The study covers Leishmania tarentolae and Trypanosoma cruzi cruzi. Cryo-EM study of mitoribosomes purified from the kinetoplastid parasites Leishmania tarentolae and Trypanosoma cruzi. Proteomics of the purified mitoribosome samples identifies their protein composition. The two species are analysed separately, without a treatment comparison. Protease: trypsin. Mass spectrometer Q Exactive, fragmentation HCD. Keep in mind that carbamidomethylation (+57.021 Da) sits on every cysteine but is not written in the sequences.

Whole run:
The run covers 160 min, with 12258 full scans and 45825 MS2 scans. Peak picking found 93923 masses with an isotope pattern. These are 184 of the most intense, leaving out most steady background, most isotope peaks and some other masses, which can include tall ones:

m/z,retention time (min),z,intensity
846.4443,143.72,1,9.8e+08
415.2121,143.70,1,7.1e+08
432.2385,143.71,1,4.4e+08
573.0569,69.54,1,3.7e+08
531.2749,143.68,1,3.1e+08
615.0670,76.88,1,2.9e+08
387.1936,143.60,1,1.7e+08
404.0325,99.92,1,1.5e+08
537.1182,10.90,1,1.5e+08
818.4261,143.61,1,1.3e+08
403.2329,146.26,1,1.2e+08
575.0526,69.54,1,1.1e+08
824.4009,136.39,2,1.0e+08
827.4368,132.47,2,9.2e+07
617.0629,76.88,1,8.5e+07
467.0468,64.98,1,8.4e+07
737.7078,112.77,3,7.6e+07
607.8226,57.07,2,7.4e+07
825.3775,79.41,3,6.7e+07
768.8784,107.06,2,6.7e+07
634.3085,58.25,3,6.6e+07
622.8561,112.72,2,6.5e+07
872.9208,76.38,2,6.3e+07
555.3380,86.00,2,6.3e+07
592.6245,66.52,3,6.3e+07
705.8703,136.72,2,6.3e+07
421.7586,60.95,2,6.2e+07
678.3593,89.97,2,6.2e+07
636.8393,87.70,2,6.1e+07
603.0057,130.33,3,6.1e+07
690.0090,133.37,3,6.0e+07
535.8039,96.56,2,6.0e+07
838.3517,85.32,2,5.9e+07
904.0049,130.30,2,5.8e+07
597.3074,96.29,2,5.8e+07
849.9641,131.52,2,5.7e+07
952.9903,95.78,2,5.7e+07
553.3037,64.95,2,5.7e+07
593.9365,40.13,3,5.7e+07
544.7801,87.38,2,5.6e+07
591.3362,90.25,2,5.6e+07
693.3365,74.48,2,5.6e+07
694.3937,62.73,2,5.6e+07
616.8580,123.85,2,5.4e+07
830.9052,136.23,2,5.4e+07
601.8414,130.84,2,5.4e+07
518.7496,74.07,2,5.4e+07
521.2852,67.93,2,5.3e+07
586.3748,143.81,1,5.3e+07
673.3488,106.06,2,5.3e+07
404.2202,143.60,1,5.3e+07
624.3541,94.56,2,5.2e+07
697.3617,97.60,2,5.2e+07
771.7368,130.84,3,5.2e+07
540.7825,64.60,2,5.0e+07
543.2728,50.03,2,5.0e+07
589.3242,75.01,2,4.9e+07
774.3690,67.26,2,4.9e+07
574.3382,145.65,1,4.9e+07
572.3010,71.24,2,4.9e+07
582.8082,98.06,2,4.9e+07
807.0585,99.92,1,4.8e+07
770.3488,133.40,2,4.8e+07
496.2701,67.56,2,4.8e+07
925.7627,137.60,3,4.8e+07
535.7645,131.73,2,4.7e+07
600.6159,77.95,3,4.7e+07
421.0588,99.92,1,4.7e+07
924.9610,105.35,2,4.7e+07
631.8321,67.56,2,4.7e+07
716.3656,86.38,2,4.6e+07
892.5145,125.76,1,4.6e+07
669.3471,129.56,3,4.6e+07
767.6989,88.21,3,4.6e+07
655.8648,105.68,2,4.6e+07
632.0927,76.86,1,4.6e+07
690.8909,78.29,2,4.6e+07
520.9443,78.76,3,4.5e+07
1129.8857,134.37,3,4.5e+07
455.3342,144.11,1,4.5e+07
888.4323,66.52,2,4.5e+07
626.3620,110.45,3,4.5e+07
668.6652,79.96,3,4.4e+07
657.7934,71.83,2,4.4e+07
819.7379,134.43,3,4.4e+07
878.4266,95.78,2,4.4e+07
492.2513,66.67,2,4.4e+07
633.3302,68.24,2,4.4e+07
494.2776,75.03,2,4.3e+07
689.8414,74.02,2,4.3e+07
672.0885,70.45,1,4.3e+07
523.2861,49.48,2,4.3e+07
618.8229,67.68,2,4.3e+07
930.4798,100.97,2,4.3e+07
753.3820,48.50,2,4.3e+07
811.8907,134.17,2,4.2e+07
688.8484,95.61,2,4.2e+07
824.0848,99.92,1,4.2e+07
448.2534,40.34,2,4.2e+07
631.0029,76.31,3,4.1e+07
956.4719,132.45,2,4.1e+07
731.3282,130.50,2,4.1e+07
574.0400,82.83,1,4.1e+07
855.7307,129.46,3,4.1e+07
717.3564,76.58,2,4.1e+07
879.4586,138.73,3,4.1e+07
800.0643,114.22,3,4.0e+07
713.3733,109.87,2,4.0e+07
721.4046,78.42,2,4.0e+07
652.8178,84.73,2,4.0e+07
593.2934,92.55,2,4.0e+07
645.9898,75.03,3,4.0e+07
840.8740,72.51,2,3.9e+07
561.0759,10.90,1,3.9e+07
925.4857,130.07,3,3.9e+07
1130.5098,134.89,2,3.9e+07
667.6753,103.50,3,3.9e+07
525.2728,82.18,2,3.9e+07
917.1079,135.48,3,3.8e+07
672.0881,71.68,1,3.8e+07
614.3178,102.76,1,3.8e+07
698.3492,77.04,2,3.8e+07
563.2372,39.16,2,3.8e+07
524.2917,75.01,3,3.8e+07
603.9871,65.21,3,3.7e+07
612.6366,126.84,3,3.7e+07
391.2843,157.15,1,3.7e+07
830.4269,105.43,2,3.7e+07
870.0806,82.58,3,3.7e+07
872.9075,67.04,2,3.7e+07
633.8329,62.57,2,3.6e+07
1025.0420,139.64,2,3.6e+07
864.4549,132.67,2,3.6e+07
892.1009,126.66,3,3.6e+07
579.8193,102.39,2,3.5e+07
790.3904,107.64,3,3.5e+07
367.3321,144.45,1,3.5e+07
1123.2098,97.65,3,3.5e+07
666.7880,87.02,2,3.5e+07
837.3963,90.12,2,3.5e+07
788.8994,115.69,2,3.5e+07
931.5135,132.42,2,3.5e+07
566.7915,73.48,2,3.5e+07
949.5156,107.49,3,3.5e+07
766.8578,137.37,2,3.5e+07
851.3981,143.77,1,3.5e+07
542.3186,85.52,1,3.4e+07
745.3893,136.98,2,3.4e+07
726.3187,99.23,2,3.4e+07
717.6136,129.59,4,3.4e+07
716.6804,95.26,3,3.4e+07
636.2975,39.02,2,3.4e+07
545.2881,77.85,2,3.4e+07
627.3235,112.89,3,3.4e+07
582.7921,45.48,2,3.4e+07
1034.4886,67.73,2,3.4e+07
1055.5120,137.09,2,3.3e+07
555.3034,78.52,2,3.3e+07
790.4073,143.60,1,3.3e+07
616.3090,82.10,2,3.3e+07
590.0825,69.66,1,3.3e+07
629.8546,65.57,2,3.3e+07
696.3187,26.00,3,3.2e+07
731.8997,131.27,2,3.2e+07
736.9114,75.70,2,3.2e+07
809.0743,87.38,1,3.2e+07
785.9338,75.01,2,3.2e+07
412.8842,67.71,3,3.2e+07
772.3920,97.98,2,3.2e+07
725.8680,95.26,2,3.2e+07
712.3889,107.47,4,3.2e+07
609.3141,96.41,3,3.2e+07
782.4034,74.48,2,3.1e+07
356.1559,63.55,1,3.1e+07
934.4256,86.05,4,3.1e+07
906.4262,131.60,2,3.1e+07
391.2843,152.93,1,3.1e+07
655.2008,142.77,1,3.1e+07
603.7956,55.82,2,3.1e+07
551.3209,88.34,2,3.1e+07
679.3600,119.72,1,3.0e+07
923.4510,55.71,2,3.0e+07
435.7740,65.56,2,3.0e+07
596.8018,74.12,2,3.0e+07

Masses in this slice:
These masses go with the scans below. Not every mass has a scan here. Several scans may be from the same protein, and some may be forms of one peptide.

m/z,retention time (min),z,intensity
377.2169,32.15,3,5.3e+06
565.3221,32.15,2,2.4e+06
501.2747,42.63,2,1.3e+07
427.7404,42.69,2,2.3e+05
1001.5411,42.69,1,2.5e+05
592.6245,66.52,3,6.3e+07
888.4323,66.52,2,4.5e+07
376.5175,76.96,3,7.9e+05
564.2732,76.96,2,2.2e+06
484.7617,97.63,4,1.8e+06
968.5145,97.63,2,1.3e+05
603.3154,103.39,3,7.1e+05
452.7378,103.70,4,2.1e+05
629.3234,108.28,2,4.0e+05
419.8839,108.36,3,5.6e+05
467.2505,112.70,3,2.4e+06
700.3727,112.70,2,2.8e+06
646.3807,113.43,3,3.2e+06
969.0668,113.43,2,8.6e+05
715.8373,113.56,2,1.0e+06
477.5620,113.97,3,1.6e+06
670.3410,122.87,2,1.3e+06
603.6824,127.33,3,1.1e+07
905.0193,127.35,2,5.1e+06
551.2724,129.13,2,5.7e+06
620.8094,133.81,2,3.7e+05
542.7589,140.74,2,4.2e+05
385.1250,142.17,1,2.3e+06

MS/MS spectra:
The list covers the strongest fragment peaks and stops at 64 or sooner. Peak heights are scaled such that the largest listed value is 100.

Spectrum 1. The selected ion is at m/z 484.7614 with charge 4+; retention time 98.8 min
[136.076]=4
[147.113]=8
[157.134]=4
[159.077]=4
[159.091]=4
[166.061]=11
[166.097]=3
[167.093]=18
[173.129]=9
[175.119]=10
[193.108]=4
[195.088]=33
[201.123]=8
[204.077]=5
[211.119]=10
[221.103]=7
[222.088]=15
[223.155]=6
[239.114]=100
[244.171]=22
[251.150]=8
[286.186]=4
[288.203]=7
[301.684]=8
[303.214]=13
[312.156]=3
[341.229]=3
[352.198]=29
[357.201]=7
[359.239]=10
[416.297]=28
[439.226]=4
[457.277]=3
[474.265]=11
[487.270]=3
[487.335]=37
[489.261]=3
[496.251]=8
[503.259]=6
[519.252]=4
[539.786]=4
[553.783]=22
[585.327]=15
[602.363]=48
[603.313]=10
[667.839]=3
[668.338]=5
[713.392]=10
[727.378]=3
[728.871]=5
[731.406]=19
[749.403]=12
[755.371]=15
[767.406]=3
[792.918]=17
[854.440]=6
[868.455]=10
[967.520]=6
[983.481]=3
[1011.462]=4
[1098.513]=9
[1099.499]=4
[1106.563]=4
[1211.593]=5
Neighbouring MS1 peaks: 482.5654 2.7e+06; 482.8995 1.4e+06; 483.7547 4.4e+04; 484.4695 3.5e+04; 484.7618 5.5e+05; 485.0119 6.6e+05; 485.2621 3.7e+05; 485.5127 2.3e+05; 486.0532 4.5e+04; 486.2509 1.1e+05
First choice: THLSGPLRDEVEDALRK - very strong
Source protein: Pentacotripeptide-repeat region of PRORP domain-containing protein (LtaPh_2904451, A0A640KL19)
What each peak is:
239.114	b2
602.363	y5
487.335	y4
352.198	b3
416.297	y3
244.171	y4²⁺
553.783	b10²⁺
731.406	y6
792.918	y14²⁺
303.214	y2
749.403	y13²⁺
713.392	y6-H2O
211.119	a2
603.313	b11²⁺
173.129	LS-CO internal
301.684	y5²⁺
147.113	y1
251.150	HL internal
201.123	LS internal
496.251	b5
357.201	y6-H2O²⁺
221.103	b2-H2O
223.155	HL-CO internal
1106.563	b10
286.186	y2-NH3
439.226	b4
489.261	b9²⁺
667.839	b12²⁺
341.229	ALR internal

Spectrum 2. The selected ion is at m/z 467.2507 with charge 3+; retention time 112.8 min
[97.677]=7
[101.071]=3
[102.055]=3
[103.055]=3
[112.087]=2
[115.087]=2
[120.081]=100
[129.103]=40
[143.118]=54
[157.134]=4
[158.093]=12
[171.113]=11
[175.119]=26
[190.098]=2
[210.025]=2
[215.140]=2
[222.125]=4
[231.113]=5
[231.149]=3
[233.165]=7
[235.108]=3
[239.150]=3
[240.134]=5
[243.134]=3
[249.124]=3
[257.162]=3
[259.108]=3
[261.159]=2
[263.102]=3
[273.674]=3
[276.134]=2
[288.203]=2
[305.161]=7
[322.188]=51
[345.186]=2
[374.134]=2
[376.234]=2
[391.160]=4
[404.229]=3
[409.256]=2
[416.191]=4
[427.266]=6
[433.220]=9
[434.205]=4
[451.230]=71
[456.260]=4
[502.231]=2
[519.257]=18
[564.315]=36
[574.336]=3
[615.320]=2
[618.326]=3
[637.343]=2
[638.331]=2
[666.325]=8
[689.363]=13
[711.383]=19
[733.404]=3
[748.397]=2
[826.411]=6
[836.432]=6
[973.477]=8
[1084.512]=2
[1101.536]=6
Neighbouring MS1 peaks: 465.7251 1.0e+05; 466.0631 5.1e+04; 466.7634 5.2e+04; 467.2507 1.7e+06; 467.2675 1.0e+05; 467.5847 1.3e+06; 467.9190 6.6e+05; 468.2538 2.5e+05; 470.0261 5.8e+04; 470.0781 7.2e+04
First choice: AVKQFDFIEFR - very strong
Source protein: Pentacotripeptide-repeat region of PRORP domain-containing protein (LtaPh_2904451, A0A640KL19)
What each peak is:
120.081	imm(F)
451.230	y3
143.118	a2
322.188	y2
564.315	y4
175.119	y1
711.383	y5
519.257	KQFD internal
689.363	b6
158.093	y1-NH3
171.113	b2
433.220	y3-H2O
973.477	y7
305.161	y2-NH3
233.165	FI-CO internal
826.411	y6
836.432	b7
427.266	b4
1101.536	y8
391.160	QFD internal
434.205	y3-NH3
235.108	FD-CO internal
243.134	IE internal
257.162	KQ internal
574.336	b5
101.071	imm(Q)
102.055	imm(E)
404.229	KQF internal
263.102	FD internal
215.140	IE-CO internal
615.320	y9²⁺
409.256	b4-H2O
1084.512	y8-NH3
276.134	QF internal
345.186	b6²⁺
261.159	FI internal
112.087	imm(R-NH3)

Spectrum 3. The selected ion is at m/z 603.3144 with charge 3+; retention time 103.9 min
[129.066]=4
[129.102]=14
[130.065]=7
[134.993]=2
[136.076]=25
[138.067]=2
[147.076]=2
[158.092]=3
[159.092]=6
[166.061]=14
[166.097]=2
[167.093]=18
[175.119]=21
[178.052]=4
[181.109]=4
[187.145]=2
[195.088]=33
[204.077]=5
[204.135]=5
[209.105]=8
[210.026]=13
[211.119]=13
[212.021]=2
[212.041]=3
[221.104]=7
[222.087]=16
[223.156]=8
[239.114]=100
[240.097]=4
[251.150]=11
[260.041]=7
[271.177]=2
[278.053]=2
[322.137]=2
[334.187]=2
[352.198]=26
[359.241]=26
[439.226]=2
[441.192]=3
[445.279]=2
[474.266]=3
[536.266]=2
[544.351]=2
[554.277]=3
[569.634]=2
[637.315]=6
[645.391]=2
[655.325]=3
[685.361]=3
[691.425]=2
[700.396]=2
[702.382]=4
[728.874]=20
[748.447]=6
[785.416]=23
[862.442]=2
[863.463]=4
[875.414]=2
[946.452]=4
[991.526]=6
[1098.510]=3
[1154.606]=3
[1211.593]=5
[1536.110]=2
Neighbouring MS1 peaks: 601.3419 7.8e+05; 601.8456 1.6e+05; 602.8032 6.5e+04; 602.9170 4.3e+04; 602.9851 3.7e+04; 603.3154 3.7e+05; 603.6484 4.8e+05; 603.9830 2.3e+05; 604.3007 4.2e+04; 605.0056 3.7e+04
Compared with scan 1, this peptide measures about 128.10 Da lighter. The peaks in common include scan 1's b2, b3 and b4. Shifted by that mass, divided by the ion's charge: that scan's y2 to 175.119 (y1 here), y4 to 359.241 (y3 here), y5 to 474.266 (y4 here), y13²⁺ to 685.361 (y12²⁺ here), y14²⁺ to 728.874 (y13²⁺ here).
First choice: THLSGPLRDEVEDALR - very strong
Source protein: Pentacotripeptide-repeat region of PRORP domain-containing protein (LtaPh_2904451, A0A640KL19)
What each peak is:
239.114	b2
359.241	y3
352.198	b3
785.416	y14²⁺
175.119	y1
728.874	y13²⁺
211.119	a2
251.150	HL internal
223.156	HL-CO internal
221.104	b2-H2O
946.452	y8
702.382	y6
158.092	y1-NH3
685.361	y12²⁺
474.266	y4
439.226	b4
271.177	y2-NH3
334.187	b3-H2O
569.634	y15³⁺

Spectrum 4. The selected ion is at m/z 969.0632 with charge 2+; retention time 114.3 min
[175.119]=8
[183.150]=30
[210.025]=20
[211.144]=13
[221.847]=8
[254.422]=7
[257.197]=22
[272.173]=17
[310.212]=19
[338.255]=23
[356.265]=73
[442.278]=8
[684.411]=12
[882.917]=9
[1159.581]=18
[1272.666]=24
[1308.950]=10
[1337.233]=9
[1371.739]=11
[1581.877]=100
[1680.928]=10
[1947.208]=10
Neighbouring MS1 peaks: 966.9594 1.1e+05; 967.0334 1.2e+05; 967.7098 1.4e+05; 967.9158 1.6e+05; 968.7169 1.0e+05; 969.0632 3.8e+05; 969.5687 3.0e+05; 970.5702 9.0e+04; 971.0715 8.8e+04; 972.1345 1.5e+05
First choice: KKVPIVLTQMDELGIPR - very strong
Source protein: Pentacotripeptide-repeat region of PRORP domain-containing protein (LtaPh_2904451, A0A640KL19)
What each peak is:
1581.877	y14
356.265	b3
183.150	PI-CO internal
1272.666	y11
338.255	b3-H2O
257.197	b2
310.212	VPI internal
1159.581	y10
272.173	y2
211.144	PI internal
684.411	y6
1371.739	y12
1680.928	y15
442.278	y4
175.119	y1

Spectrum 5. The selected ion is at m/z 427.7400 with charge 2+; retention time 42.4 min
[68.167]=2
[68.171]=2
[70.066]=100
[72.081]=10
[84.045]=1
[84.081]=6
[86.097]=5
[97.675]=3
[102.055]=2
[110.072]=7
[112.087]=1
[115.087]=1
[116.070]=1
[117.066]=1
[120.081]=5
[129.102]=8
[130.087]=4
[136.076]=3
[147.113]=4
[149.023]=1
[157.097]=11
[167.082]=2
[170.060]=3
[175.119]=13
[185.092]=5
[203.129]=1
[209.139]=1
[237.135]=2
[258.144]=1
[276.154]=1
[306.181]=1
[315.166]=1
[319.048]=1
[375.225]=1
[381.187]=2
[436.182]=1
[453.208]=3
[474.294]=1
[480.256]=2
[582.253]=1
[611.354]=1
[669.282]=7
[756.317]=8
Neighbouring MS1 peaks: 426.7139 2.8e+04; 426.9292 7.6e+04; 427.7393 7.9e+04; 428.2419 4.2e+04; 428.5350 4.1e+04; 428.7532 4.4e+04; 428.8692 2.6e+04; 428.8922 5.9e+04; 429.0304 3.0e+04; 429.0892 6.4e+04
First choice: GSVHVVEK - strong
Source protein: Pentacotripeptide-repeat region of PRORP domain-containing protein (LtaPh_2904451, A0A640KL19)
What each peak is:
72.081	imm(V)
129.102	y1-H2O
110.072	imm(H)
84.081	imm(K-NH3)
147.113	y1
130.087	y1-NH3
381.187	b4
102.055	imm(E)
480.256	b5
117.066	a2
84.045	imm(E-H2O)
375.225	y3
306.181	y5²⁺
611.354	y5
258.144	y2-H2O
276.154	y2
474.294	y4

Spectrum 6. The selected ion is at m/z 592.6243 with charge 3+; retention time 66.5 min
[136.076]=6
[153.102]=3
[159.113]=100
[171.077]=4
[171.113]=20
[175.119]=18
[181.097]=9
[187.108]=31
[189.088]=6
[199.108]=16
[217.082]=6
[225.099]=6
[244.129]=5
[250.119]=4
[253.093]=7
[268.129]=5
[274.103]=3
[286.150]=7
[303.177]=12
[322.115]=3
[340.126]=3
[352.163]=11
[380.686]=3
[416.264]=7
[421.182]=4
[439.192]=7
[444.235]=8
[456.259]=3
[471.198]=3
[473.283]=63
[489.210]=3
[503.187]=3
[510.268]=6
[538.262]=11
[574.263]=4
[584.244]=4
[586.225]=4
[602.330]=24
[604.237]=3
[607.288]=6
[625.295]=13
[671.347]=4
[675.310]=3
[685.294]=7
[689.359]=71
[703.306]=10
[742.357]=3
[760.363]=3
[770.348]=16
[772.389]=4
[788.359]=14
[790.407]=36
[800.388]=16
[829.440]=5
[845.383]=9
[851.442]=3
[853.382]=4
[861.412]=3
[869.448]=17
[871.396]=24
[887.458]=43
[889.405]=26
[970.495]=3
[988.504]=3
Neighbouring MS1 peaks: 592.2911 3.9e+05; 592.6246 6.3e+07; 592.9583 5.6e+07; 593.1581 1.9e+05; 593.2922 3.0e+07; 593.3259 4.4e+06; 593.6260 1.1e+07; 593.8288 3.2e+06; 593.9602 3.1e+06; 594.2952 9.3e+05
First choice: SVVDHSYTPTSEGLQR - very strong
Source protein: Pentacotripeptide-repeat region of PRORP domain-containing protein (LtaPh_2904451, A0A640KL19)
What each peak is:
159.113	a2
689.359	y6
473.283	y4
887.458	y8
790.407	y7
187.108	b2
889.405	b8
871.396	b8-H2O
602.330	y5
171.113	GL internal
175.119	y1
869.448	y8-H2O
199.108	TP internal
770.348	b7-H2O
788.359	b7
625.295	b6
303.177	y2
352.163	VDH internal
538.262	b5
181.097	TP-H2O internal
444.235	y8²⁺
253.093	DH internal
416.264	y3
286.150	y2-NH3
439.192	VDHS internal
225.099	HS internal
607.288	b6-H2O
510.268	a5
189.088	TS internal
217.082	SE internal
136.076	imm(Y)
772.389	y7-H2O
671.347	y6-H2O
171.077	TS-H2O internal
274.103	SEG internal
861.412	a8
760.363	a7
988.504	y9
489.210	HSYT internal
970.495	y9-H2O
322.115	DHS-H2O internal
340.126	DHS internal
503.187	DHSY internal
456.259	y4-NH3

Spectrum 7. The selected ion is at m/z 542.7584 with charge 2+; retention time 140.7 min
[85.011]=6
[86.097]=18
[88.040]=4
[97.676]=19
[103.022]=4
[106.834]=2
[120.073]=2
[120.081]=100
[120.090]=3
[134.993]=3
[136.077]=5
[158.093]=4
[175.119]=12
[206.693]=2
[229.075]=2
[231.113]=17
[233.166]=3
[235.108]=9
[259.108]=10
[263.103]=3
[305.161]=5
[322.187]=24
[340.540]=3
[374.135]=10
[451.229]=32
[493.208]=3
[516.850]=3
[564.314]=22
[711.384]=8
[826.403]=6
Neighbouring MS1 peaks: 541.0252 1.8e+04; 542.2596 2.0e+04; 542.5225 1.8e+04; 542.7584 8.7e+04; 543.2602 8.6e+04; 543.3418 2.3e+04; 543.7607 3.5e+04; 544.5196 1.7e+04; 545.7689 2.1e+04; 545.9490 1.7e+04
Against scan 2, the neutral mass is about 315.23 Da lighter. Shared peaks include that scan's y1, y2, y3, y4, y5 and y6. Moved by the same mass: scan 2's b5 to 259.108 (b2 here), b6 to 374.135 (b3 here).
First choice: (pyro)-QFDFIEFR - very strong
Source protein: Pentacotripeptide-repeat region of PRORP domain-containing protein (LtaPh_2904451, A0A640KL19)
What each peak is:
120.081	imm(F)
451.229	y3
322.187	y2
564.314	y4
86.097	imm(L/I)
231.113	a2
175.119	y1
259.108	b2
374.135	b3
235.108	FD-CO internal
711.384	y5
826.403	y6
305.161	y2-NH3
158.093	y1-NH3
88.040	imm(D)
263.103	FD internal

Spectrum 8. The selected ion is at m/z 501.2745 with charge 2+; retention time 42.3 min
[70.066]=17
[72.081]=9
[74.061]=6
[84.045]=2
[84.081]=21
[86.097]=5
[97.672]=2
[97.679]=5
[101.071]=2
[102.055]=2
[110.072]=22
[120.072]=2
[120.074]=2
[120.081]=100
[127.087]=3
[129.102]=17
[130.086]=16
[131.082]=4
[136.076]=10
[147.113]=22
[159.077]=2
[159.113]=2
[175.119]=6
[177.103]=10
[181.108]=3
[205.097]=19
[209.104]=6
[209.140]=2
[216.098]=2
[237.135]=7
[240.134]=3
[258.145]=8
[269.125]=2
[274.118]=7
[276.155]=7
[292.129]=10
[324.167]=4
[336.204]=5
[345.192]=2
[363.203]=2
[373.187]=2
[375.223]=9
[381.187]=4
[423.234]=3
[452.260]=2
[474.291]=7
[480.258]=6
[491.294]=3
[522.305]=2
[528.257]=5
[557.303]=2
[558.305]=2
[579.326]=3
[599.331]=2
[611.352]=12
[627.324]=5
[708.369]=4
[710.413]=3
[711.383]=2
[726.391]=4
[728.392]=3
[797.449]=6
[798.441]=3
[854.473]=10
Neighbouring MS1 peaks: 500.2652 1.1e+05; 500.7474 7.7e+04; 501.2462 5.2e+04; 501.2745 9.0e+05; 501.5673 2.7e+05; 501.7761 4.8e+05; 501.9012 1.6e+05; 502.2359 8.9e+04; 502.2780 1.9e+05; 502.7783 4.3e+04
Relative to scan 5, the neutral mass is about 147.07 Da heavier. Recurring here: scan 5's y1, y2, y3, y4 and y5. Shifted by that mass: scan 5's b4 to 528.257 (b5 here), b5 to 627.324 (b6 here).
First choice: FGSVHVVEK - very strong
Source protein: Pentacotripeptide-repeat region of PRORP domain-containing protein (LtaPh_2904451, A0A640KL19)
What each peak is:
120.081	imm(F)
147.113	y1
110.072	imm(H)
84.081	imm(K-NH3)
205.097	b2
129.102	y1-H2O
130.086	y1-NH3
611.352	y5
854.473	y8
177.103	a2
292.129	b3
375.223	y3
72.081	imm(V)
258.145	y2-H2O
237.135	VH internal
276.155	y2
474.291	y4
274.118	b3-H2O
797.449	y7
627.324	b6
336.204	VHV internal
528.257	b5
381.187	GSVH internal
324.167	SVH internal
726.391	b7
710.413	y6
423.234	SVHV internal
209.140	VH-CO internal
84.045	imm(E-H2O)
102.055	imm(E)
599.331	a6
373.187	b4-H2O

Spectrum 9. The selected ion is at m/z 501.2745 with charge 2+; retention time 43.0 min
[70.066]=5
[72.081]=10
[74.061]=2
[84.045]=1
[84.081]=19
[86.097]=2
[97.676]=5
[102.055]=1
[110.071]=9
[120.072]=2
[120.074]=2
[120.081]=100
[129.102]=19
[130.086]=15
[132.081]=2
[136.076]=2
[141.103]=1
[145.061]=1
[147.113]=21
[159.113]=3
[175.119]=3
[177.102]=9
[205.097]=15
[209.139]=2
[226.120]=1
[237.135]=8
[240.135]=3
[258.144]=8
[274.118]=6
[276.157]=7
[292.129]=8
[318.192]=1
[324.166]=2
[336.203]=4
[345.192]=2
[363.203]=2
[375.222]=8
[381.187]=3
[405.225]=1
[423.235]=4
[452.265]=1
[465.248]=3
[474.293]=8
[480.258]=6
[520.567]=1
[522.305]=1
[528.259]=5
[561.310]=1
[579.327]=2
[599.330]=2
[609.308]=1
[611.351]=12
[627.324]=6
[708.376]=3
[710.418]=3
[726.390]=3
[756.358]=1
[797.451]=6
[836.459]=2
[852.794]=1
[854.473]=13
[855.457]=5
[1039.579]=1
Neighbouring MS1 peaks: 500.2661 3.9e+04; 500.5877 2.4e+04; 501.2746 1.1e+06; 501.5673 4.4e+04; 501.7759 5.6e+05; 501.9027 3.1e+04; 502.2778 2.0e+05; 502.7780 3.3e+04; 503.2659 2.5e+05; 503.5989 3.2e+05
The same precursor as scan 8. The peaks in common include scan 8's y1, y2, y3, y4, y5, y6, y7 and y8.
First choice: FGSVHVVEK - very strong
Source protein: Pentacotripeptide-repeat region of PRORP domain-containing protein (LtaPh_2904451, A0A640KL19)
What each peak is:
120.081	imm(F)
147.113	y1
84.081	imm(K-NH3)
129.102	y1-H2O
205.097	b2
130.086	y1-NH3
854.473	y8
611.351	y5
72.081	imm(V)
110.071	imm(H)
177.102	a2
375.222	y3
258.144	y2-H2O
237.135	VH internal
292.129	b3
474.293	y4
276.157	y2
274.118	b3-H2O
627.324	b6
797.451	y7
528.259	b5
423.235	SVHV internal
336.203	VHV internal
381.187	GSVH internal
708.376	b7-H2O
726.390	b7
710.418	y6
465.248	HVVE internal
324.166	SVH internal
209.139	VH-CO internal
599.330	a6
836.459	y8-H2O
102.055	imm(E)
145.061	GS internal
609.308	b6-H2O
84.045	imm(E-H2O)

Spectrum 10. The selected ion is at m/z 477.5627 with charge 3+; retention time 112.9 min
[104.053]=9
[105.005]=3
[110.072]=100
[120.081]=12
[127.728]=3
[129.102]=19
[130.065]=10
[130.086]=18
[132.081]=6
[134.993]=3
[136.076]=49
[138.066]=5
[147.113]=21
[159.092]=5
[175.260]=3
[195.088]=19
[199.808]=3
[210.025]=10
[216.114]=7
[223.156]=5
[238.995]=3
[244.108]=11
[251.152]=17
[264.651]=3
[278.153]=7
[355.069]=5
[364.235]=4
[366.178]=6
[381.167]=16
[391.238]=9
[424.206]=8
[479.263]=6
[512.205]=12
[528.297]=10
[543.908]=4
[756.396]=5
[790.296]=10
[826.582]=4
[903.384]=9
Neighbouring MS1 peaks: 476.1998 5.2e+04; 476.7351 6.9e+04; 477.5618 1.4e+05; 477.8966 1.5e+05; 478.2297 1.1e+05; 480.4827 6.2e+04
First choice: HGWMYDLHLMK - very strong
Source protein: Pentacotripeptide-repeat region of PRORP domain-containing protein (LtaPh_2904451, A0A640KL19)
What each peak is:
110.072	imm(H)
136.076	imm(Y)
147.113	y1
129.102	y1-H2O
195.088	b2
130.086	y1-NH3
251.152	LH internal
381.167	b3
512.205	b4
244.108	GW internal
790.296	b6
528.297	y4
903.384	b7
104.053	imm(M)
391.238	y3
216.114	GW-CO internal
278.153	y2
366.178	DLH internal
479.263	DLHL internal
223.156	LH-CO internal
159.092	imm(W)
364.235	LHL internal
264.651	y4²⁺

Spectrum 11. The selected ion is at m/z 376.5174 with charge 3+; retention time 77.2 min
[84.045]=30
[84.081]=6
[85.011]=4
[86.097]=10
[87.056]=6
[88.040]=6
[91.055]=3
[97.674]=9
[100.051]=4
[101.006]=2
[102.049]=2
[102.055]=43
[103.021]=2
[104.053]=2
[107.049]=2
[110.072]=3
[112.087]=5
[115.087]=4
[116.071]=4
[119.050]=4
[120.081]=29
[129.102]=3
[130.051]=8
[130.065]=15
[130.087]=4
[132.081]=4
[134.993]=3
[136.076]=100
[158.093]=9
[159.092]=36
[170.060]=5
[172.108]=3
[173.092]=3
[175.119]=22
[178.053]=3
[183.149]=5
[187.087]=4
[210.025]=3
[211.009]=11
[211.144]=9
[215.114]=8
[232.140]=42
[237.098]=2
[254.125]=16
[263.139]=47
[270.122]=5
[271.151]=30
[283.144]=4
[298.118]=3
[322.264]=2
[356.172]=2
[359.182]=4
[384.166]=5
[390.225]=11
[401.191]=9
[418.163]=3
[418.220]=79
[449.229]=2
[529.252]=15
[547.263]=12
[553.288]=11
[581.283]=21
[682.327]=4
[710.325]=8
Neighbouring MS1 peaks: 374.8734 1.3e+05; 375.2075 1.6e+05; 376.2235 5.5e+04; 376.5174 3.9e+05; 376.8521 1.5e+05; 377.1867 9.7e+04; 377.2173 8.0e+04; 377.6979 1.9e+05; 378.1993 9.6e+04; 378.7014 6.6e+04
First choice: NRFYEWGR - very strong
Source protein: Pentacotripeptide-repeat region of PRORP domain-containing protein (LtaPh_2904451, A0A640KL19)
What each peak is:
136.076	imm(Y)
418.220	b3
102.055	imm(E)
232.140	y2
159.092	imm(W)
271.151	b2
84.045	imm(E-H2O)
120.081	imm(F)
175.119	y1
581.283	b4
254.125	b2-NH3
529.252	y4-H2O
547.263	y4
553.288	a4
390.225	a3
401.191	b3-NH3
158.093	y1-NH3
710.325	b5
215.114	y2-NH3
87.056	a1
112.087	imm(R-NH3)
682.327	a5

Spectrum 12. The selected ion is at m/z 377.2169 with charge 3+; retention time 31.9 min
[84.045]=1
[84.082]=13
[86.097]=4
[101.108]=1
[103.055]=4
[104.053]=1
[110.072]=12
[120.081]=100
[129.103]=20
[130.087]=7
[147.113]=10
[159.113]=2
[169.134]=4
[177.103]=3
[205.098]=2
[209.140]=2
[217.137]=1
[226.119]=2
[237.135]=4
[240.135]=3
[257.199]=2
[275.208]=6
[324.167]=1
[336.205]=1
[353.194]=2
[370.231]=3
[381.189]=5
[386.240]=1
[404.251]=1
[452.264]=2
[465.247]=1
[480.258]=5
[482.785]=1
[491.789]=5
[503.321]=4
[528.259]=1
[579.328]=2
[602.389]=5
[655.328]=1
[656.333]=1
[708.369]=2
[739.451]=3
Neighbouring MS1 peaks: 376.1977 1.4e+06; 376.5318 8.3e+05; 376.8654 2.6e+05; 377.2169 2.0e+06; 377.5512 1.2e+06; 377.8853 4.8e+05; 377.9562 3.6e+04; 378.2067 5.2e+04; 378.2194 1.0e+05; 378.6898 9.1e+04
Against scan 8, this peptide measures about 128.09 Da heavier. The peaks in common include that scan's b2, b5 and y1. Moved by the same mass: scan 8's y2 to 404.251 (y3 here), y3 to 503.321 (y4 here), y4 to 602.389 (y5 here), y5 to 739.451 (y6 here).
First choice: FGSVHVVEKK - very strong
Source protein: Pentacotripeptide-repeat region of PRORP domain-containing protein (LtaPh_2904451, A0A640KL19)
What each peak is:
120.081	imm(F)
129.103	y1-H2O
84.082	imm(K-NH3)
110.072	imm(H)
147.113	y1
130.087	y1-NH3
275.208	y2
602.389	y5
491.789	y9²⁺
381.189	GSVH internal
503.321	y4
237.135	VH internal
739.451	y6
177.103	a2
370.231	y6²⁺
205.098	b2
209.140	VH-CO internal
257.199	y2-H2O
324.167	SVH internal
404.251	y3
101.108	imm(K)
528.259	b5
465.247	HVVE internal
336.205	VHV internal
482.785	y9-H2O²⁺
386.240	y3-H2O
84.045	imm(E-H2O)

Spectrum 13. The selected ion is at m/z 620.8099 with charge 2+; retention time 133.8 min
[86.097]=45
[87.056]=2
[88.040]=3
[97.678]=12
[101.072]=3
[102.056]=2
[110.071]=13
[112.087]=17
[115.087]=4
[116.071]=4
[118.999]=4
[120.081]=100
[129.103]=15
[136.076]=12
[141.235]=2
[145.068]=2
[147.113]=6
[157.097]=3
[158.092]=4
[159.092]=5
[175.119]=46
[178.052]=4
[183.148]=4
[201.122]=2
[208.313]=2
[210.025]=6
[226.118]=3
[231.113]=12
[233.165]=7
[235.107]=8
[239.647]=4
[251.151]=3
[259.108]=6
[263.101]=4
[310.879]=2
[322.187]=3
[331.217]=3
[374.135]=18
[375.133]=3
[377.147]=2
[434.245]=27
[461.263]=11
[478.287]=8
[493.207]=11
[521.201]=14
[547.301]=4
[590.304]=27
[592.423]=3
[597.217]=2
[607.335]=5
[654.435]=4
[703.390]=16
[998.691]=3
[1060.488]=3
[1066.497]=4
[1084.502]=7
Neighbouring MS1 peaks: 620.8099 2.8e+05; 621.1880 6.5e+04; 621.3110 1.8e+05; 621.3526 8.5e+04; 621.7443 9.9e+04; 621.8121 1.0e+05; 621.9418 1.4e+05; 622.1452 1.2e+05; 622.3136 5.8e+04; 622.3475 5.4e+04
Compared with scan 7, the neutral mass is about 156.10 Da heavier. The peaks in common include scan 7's b2, b3 and y1. Moved by the same mass: that scan's y2 to 478.287 (y3 here), y3 to 607.335 (y4 here).
First choice: (pyro)-QFDFIEFRR - very strong
Source protein: Pentacotripeptide-repeat region of PRORP domain-containing protein (LtaPh_2904451, A0A640KL19)
What each peak is:
120.081	imm(F)
175.119	y1
86.097	imm(L/I)
590.304	y4-NH3
434.245	y6²⁺
374.135	b3
112.087	imm(R-NH3)
703.390	y5-NH3
521.201	b4
231.113	a2
493.207	a4
461.263	y3-NH3
478.287	y3
235.107	FD-CO internal
259.108	b2
607.335	y4
263.101	FD internal
1066.497	b8
158.092	y1-NH3
101.072	imm(Q)
88.040	imm(D)
331.217	y2
102.056	imm(E)

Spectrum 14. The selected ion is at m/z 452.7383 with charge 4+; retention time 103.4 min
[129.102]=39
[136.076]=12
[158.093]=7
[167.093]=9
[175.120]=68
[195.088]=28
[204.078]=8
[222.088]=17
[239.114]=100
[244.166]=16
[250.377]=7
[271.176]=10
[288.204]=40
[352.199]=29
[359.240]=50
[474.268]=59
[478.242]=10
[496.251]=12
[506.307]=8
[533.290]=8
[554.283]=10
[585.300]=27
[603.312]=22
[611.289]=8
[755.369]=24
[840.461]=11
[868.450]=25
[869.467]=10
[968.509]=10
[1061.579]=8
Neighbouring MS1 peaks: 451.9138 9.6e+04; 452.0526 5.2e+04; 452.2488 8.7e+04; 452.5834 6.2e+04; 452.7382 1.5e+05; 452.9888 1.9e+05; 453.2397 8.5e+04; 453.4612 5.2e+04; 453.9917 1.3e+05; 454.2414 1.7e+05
Same neutral mass as scan 3, in a different charge state. Recurring here: scan 3's b2, b3, y1, y3 and y4.
First choice: THLSGPLRDEVEDALR - very strong
Source protein: Pentacotripeptide-repeat region of PRORP domain-containing protein (LtaPh_2904451, A0A640KL19)
What each peak is:
239.114	b2
175.120	y1
474.268	y4
359.240	y3
288.204	y2
352.199	b3
585.300	y5-H2O
603.312	y5
496.251	b5
478.242	b5-H2O
271.176	y2-NH3
158.093	y1-NH3

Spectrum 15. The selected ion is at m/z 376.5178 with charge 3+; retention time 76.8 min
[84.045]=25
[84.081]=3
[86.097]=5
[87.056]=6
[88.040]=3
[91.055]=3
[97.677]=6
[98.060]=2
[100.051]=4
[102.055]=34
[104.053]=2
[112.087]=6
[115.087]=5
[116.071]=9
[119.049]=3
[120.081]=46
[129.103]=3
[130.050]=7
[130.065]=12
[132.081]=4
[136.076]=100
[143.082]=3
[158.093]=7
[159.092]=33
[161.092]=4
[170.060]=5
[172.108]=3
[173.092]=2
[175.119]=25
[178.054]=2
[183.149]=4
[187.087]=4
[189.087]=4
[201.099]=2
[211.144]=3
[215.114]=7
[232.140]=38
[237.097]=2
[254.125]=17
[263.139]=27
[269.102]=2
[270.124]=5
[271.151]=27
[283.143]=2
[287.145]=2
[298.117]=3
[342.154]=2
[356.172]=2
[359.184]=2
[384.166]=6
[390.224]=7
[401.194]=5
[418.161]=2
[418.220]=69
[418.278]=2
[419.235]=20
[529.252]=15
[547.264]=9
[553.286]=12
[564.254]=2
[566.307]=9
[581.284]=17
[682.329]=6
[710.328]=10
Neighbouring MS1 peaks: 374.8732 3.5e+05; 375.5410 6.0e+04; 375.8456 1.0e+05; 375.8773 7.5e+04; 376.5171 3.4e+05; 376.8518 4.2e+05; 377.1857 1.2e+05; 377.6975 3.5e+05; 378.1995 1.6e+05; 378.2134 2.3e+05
The same precursor as scan 11 and at about the same time. Shared peaks include that scan's b2, b3, b4, b5, y1, y2 and y4.
First choice: NRFYEWGR - very strong
Source protein: Pentacotripeptide-repeat region of PRORP domain-containing protein (LtaPh_2904451, A0A640KL19)
What each peak is:
136.076	imm(Y)
418.220	b3
120.081	imm(F)
232.140	y2
102.055	imm(E)
159.092	imm(W)
271.151	b2
84.045	imm(E-H2O)
175.119	y1
254.125	b2-NH3
581.284	b4
529.252	y4-H2O
553.286	a4
710.328	b5
547.264	y4
390.224	a3
215.114	y2-NH3
158.093	y1-NH3
87.056	a1
112.087	imm(R-NH3)
682.329	a5
401.194	b3-NH3
201.099	b3-NH3²⁺
564.254	b4-NH3

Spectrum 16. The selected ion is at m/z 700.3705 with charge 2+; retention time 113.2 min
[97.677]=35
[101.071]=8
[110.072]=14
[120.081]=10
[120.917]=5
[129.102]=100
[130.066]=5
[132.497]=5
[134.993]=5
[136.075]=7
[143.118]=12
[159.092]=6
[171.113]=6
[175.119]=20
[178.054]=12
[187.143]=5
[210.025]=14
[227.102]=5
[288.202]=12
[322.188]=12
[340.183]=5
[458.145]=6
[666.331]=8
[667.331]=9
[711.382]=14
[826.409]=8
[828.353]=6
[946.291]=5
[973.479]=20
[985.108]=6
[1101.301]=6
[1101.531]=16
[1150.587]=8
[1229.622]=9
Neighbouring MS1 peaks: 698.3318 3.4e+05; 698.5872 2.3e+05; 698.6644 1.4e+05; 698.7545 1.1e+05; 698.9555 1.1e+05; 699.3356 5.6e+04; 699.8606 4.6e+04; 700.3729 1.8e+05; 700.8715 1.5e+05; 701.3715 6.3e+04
Same neutral mass as scan 2, in a different charge state and at about the same time. Recurring here: scan 2's b2, y1, y2, y5, y6, y7 and y8.
First choice: AVKQFDFIEFR - very strong
Source protein: Pentacotripeptide-repeat region of PRORP domain-containing protein (LtaPh_2904451, A0A640KL19)
What each peak is:
175.119	y1
973.479	y7
1101.531	y8
711.382	y5
322.188	y2
143.118	a2
120.081	imm(F)
1229.622	y9
826.409	y6
101.071	imm(Q)
171.113	b2

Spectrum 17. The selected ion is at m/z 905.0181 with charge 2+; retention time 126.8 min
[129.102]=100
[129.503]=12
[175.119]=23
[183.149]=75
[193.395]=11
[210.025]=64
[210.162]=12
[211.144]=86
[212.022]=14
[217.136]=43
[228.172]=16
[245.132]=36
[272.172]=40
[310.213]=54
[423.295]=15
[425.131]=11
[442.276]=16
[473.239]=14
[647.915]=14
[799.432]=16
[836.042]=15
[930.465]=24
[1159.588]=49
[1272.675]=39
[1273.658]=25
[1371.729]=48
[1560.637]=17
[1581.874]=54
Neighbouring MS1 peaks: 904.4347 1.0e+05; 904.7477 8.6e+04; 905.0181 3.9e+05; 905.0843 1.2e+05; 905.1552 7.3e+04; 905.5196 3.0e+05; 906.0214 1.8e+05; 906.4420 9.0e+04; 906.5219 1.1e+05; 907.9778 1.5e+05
Compared with scan 4, this peptide measures about 128.09 Da lighter. Recurring here: scan 4's y1, y2, y4, y10, y11, y12 and y14. Shifted by that mass: that scan's b3 to 228.172 (b2 here).
First choice: KVPIVLTQMDELGIPR - very strong
Source protein: Pentacotripeptide-repeat region of PRORP domain-containing protein (LtaPh_2904451, A0A640KL19)
What each peak is:
211.144	b2-NH3
1581.874	y14
310.213	VPI internal
1159.588	y10
1371.729	y12
272.172	y2
1272.675	y11
930.465	y8
175.119	y1
228.172	b2
799.432	y7
442.276	y4
423.295	PIVL internal
210.162	b2-H2O

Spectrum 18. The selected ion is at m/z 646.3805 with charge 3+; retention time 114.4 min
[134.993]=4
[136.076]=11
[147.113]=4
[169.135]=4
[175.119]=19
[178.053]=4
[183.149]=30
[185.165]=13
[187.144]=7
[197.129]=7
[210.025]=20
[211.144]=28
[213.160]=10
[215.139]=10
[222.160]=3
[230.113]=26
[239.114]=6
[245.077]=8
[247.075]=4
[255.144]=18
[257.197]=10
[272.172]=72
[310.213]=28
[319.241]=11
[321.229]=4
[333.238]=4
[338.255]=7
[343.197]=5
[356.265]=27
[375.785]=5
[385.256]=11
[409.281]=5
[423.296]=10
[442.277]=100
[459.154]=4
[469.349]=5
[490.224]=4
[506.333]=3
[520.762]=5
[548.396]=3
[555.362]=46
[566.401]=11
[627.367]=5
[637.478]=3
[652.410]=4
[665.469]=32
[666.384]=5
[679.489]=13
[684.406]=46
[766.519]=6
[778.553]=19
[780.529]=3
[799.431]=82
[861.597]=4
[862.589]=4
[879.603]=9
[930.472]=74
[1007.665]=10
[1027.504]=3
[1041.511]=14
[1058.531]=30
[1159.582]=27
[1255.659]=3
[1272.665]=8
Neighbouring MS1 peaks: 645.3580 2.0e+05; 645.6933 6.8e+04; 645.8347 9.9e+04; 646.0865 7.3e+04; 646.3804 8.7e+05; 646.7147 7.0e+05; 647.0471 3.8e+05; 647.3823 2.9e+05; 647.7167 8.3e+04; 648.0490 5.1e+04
Same neutral mass as scan 4, at another charge and at about the same time. Recurring here: that scan's b2, b3, y1, y2, y4, y6, y10 and y11.
First choice: KKVPIVLTQMDELGIPR - very strong
Source protein: Pentacotripeptide-repeat region of PRORP domain-containing protein (LtaPh_2904451, A0A640KL19)
What each peak is:
442.277	y4
799.431	y7
930.472	y8
272.172	y2
684.406	y6
555.362	y5
665.469	b6
1058.531	y9
183.149	PI-CO internal
310.213	VPI internal
211.144	PI internal
356.265	b3
1159.582	y10
230.113	TQ internal
778.553	b7
175.119	y1
255.144	y2-NH3
1041.511	y9-NH3
185.165	IV-CO internal
385.256	y3
566.401	b5
1007.665	b9
213.160	IV internal
423.296	PIVL internal
215.139	LT internal
257.197	b2
879.603	b8
1272.665	y11
245.077	DE internal
197.129	VP internal
338.255	b3-H2O
187.144	LT-CO internal
409.281	VPIV internal
520.762	y9-H2O²⁺
343.197	LTQ internal
627.367	b11²⁺
169.135	VP-CO internal
247.075	MD internal
333.238	b6²⁺
861.597	b8-H2O
637.478	a6
548.396	b5-H2O

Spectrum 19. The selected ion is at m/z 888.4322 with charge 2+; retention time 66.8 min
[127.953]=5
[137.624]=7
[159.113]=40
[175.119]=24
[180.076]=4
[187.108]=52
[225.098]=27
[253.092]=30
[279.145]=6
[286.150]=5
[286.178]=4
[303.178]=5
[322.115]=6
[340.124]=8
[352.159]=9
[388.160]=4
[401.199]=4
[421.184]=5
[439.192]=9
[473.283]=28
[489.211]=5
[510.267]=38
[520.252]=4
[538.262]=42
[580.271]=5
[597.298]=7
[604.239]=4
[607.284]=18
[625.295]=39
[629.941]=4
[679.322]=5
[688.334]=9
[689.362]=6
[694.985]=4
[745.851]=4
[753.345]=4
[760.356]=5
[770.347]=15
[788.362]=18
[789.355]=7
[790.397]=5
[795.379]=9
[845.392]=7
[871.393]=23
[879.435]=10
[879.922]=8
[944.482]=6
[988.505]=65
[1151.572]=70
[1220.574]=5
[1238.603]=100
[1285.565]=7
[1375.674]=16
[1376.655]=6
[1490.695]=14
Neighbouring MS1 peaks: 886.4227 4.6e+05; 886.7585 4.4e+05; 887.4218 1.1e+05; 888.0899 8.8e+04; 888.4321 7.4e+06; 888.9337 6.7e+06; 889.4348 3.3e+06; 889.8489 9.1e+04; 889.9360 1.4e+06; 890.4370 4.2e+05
Same neutral mass as scan 6, at another charge and at about the same time. The peaks in common include scan 6's b6, b7, y1, y2, y4, y6, y7 and y9.
First choice: SVVDHSYTPTSEGLQR - very strong
Source protein: Pentacotripeptide-repeat region of PRORP domain-containing protein (LtaPh_2904451, A0A640KL19)
What each peak is:
1238.603	y11
1151.572	y10
988.505	y9
187.108	b2
538.262	b5
159.113	a2
625.295	b6
510.267	a5
253.092	DH internal
473.283	y4
225.098	HS internal
175.119	y1
871.393	b8-H2O
788.362	b7
607.284	b6-H2O
1375.674	y12
770.347	b7-H2O
1490.695	y13
879.435	precursor-H2O²⁺
439.192	VDHS internal
688.334	y12²⁺
795.379	y14²⁺
352.159	VDH internal
879.922	precursor-NH3²⁺
340.124	DHS internal
597.298	a6
1285.565	b12-H2O
689.362	y6
322.115	DHS-H2O internal
303.178	y2
679.322	y12-H2O²⁺
286.150	y2-NH3
790.397	y7
489.211	HSYT internal
286.178	b3
388.160	HSY internal
520.252	b5-H2O
401.199	b4
745.851	y13²⁺

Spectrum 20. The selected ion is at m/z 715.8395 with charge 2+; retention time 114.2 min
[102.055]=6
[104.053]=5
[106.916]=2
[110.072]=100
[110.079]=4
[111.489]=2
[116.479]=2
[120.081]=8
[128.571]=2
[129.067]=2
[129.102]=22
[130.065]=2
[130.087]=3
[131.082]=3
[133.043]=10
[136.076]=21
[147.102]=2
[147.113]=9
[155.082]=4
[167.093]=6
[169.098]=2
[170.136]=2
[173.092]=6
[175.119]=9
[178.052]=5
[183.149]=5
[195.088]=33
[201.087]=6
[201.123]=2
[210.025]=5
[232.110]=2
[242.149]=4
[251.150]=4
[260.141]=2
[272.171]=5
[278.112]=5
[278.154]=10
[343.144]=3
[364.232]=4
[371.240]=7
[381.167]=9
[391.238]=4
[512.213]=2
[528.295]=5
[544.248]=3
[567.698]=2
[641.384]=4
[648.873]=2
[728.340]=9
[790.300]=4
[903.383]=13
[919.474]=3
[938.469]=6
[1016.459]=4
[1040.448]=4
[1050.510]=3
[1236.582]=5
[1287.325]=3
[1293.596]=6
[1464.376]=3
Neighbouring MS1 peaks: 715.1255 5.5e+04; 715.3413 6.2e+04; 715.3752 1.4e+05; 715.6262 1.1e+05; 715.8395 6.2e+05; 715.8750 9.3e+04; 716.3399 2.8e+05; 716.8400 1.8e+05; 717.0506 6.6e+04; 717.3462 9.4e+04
Same neutral mass as scan 10, at another charge. The peaks in common include scan 10's b3, b4, b6, b7, y1, y2, y3 and y4.
First choice: HGWMYDLHLMK - very strong
Source protein: Pentacotripeptide-repeat region of PRORP domain-containing protein (LtaPh_2904451, A0A640KL19)
What each peak is:
110.072	imm(H)
195.088	b2
129.102	y1-H2O
136.076	imm(Y)
903.383	b7
278.154	y2
381.167	b3
147.113	y1
167.093	a2
1293.596	y10
104.053	imm(M)
1236.582	y9
528.295	y4
790.300	b6
641.384	y5
251.150	LH internal
1040.448	b8
364.232	LHL internal
391.238	y3
919.474	y7
1050.510	y8
130.087	y1-NH3
512.213	b4
260.141	y2-H2O

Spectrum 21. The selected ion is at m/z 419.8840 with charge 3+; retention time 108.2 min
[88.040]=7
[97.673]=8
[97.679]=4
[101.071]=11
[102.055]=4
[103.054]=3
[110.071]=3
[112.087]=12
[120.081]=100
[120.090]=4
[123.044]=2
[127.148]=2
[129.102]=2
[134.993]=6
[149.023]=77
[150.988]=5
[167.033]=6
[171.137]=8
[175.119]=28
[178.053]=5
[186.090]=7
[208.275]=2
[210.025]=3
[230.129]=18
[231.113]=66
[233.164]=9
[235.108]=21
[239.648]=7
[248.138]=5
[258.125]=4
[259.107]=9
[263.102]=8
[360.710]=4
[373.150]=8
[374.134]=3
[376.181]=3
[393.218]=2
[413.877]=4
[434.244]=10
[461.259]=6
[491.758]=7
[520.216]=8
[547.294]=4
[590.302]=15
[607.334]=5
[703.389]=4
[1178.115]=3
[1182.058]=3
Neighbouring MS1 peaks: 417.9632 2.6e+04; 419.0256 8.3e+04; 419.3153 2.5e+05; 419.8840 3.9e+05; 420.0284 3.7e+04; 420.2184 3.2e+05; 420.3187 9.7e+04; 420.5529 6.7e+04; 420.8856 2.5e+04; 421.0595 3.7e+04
Compared with scan 13, the neutral mass is about 17.02 Da heavier. The peaks in common include that scan's y1, y4 and y6²⁺.
First choice: QFDFIEFRR - very strong
Source protein: Pentacotripeptide-repeat region of PRORP domain-containing protein (LtaPh_2904451, A0A640KL19)
What each peak is:
120.081	imm(F)
175.119	y1
235.108	FD-CO internal
590.302	y4-NH3
112.087	imm(R-NH3)
101.071	a1
434.244	y6²⁺
259.107	b2-NH3
263.102	FD internal
373.150	b3-H2O
520.216	b4-H2O
239.648	y3²⁺
491.758	y7²⁺
88.040	imm(D)
461.259	y3-NH3
248.138	a2
607.334	y4
703.389	y5-NH3
102.055	imm(E)
413.877	precursor-H2O³⁺
360.710	y5²⁺
258.125	b2-H2O
374.134	b3-NH3

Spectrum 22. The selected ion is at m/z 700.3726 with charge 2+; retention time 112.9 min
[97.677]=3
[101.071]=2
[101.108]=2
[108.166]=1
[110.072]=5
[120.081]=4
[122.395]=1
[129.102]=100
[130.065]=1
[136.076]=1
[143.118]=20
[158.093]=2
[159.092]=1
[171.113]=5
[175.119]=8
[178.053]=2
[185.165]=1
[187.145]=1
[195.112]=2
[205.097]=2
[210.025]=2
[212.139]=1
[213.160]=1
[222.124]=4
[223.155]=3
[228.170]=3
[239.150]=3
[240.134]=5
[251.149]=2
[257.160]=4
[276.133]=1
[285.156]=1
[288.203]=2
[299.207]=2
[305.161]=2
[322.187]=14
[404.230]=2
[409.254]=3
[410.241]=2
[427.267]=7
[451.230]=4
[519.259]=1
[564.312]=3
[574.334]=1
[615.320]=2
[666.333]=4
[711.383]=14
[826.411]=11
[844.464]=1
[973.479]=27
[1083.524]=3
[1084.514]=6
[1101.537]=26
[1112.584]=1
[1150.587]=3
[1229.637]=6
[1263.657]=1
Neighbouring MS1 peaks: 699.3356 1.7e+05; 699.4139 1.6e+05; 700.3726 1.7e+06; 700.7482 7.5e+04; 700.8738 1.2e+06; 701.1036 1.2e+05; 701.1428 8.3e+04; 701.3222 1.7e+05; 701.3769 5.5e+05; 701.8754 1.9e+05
Same neutral mass as scan 2, at another charge and at about the same time. The peaks in common include scan 2's y2, y3, y4, y5, y6, y7, y8 and y9²⁺.
First choice: AVKQFDFIEFR - very strong
Source protein: Pentacotripeptide-repeat region of PRORP domain-containing protein (LtaPh_2904451, A0A640KL19)
What each peak is:
973.479	y7
1101.537	y8
143.118	a2
322.187	y2
711.383	y5
826.411	y6
175.119	y1
427.267	b4
1084.514	y8-NH3
1229.637	y9
171.113	b2
451.230	y3
257.160	KQ internal
120.081	imm(F)
564.312	y4
228.170	VK internal
409.254	b4-H2O
1083.524	y8-H2O
299.207	b3
101.071	imm(Q)
101.108	imm(K)
305.161	y2-NH3
158.093	y1-NH3
404.230	KQF internal
615.320	y9²⁺
410.241	b4-NH3
574.334	b5
519.259	KQFD internal
276.133	QF internal

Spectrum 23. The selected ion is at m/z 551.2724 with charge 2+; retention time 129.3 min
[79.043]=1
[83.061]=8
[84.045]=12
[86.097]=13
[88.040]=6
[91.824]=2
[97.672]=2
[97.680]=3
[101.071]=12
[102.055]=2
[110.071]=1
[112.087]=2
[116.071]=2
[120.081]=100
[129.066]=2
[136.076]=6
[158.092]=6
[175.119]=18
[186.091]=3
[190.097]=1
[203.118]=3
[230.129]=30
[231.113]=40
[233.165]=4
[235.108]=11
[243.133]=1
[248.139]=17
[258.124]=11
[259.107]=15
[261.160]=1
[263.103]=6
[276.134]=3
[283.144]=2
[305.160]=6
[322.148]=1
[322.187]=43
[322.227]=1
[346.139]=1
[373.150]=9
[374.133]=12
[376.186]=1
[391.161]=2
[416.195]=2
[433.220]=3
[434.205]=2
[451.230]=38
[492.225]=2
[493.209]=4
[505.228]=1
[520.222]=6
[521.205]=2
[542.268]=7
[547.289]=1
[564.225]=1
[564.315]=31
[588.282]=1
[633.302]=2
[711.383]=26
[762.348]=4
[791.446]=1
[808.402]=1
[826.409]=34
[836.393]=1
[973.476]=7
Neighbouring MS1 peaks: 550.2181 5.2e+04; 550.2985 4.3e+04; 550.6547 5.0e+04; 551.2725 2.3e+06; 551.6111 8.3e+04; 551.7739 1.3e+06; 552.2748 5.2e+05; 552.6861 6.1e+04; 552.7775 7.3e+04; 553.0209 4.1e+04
Against scan 7, this peptide measures about 17.03 Da heavier. Shared peaks include that scan's y1, y2, y3, y4, y5 and y6. Shifted by that mass: that scan's b2 to 276.134, b3 to 391.161.
First choice: QFDFIEFR - very strong
Source protein: Pentacotripeptide-repeat region of PRORP domain-containing protein (LtaPh_2904451, A0A640KL19)
What each peak is:
120.081	imm(F)
322.187	y2
451.230	y3
826.409	y6
564.315	y4
711.383	y5
175.119	y1
248.139	a2
259.107	b2-NH3
86.097	imm(L/I)
374.133	b3-NH3
101.071	a1
84.045	imm(E-H2O)
258.124	b2-H2O
235.108	FD-CO internal
373.150	b3-H2O
973.476	y7
542.268	precursor-H2O²⁺
88.040	imm(D)
158.092	y1-NH3
305.160	y2-NH3
263.103	FD internal
520.222	b4-H2O
233.165	FI-CO internal
762.348	b6-H2O
276.134	b2
433.220	y3-H2O
521.205	b4-NH3
434.205	y3-NH3
633.302	b5-H2O
391.161	b3
112.087	imm(R-NH3)
102.055	imm(E)
808.402	y6-H2O
376.186	DFI internal
261.160	FI internal
547.289	y4-NH3
243.133	IE internal
505.228	DFIE internal

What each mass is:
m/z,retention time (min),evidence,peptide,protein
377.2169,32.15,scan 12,FGSVHVVEKK,Pentacotripeptide-repeat region of PRORP domain-containing protein (A0A640KL19)
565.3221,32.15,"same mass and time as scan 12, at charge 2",FGSVHVVEKK,Pentacotripeptide-repeat region of PRORP domain-containing protein (A0A640KL19)
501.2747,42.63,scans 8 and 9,FGSVHVVEK,Pentacotripeptide-repeat region of PRORP domain-containing protein (A0A640KL19)
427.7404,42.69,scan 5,GSVHVVEK,Pentacotripeptide-repeat region of PRORP domain-containing protein (A0A640KL19)
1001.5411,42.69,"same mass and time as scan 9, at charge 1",FGSVHVVEK,Pentacotripeptide-repeat region of PRORP domain-containing protein (A0A640KL19)
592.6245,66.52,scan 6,SVVDHSYTPTSEGLQR,Pentacotripeptide-repeat region of PRORP domain-containing protein (A0A640KL19)
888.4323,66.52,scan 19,SVVDHSYTPTSEGLQR,Pentacotripeptide-repeat region of PRORP domain-containing protein (A0A640KL19)
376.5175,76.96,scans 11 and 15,NRFYEWGR,Pentacotripeptide-repeat region of PRORP domain-containing protein (A0A640KL19)
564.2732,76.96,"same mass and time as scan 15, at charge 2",NRFYEWGR,Pentacotripeptide-repeat region of PRORP domain-containing protein (A0A640KL19)
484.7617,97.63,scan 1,THLSGPLRDEVEDALRK,Pentacotripeptide-repeat region of PRORP domain-containing protein (A0A640KL19)
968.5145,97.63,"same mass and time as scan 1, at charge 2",THLSGPLRDEVEDALRK,Pentacotripeptide-repeat region of PRORP domain-containing protein (A0A640KL19)
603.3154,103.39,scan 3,THLSGPLRDEVEDALR,Pentacotripeptide-repeat region of PRORP domain-containing protein (A0A640KL19)
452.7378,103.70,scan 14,THLSGPLRDEVEDALR,Pentacotripeptide-repeat region of PRORP domain-containing protein (A0A640KL19)
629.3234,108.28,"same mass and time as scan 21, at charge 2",QFDFIEFRR,Pentacotripeptide-repeat region of PRORP domain-containing protein (A0A640KL19)
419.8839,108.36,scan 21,QFDFIEFRR,Pentacotripeptide-repeat region of PRORP domain-containing protein (A0A640KL19)
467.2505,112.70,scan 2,AVKQFDFIEFR,Pentacotripeptide-repeat region of PRORP domain-containing protein (A0A640KL19)
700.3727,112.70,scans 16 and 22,AVKQFDFIEFR,Pentacotripeptide-repeat region of PRORP domain-containing protein (A0A640KL19)
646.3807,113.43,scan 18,KKVPIVLTQMDELGIPR,Pentacotripeptide-repeat region of PRORP domain-containing protein (A0A640KL19)
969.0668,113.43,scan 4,KKVPIVLTQMDELGIPR,Pentacotripeptide-repeat region of PRORP domain-containing protein (A0A640KL19)
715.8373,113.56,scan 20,HGWMYDLHLMK,Pentacotripeptide-repeat region of PRORP domain-containing protein (A0A640KL19)
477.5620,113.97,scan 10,HGWMYDLHLMK,Pentacotripeptide-repeat region of PRORP domain-containing protein (A0A640KL19)
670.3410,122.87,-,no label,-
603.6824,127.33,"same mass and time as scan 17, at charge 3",KVPIVLTQMDELGIPR,Pentacotripeptide-repeat region of PRORP domain-containing protein (A0A640KL19)
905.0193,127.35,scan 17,KVPIVLTQMDELGIPR,Pentacotripeptide-repeat region of PRORP domain-containing protein (A0A640KL19)
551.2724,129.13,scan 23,QFDFIEFR,Pentacotripeptide-repeat region of PRORP domain-containing protein (A0A640KL19)
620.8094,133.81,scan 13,(pyro)-QFDFIEFRR,Pentacotripeptide-repeat region of PRORP domain-containing protein (A0A640KL19)
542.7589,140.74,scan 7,(pyro)-QFDFIEFR,Pentacotripeptide-repeat region of PRORP domain-containing protein (A0A640KL19)
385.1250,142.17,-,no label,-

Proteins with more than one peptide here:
- Scans 1, 2, 3, 4, 5, 6, 7, 8, 9, 10, 11, 12, 13, 14, 15, 16, 17, 18, 19, 20, 21, 22 and 23: 13 peptides of Pentacotripeptide-repeat region of PRORP domain-containing protein (LtaPh_2904451, A0A640KL19). These scans cover residues 312-370, 376-395 and 397-407 of its 564 residues.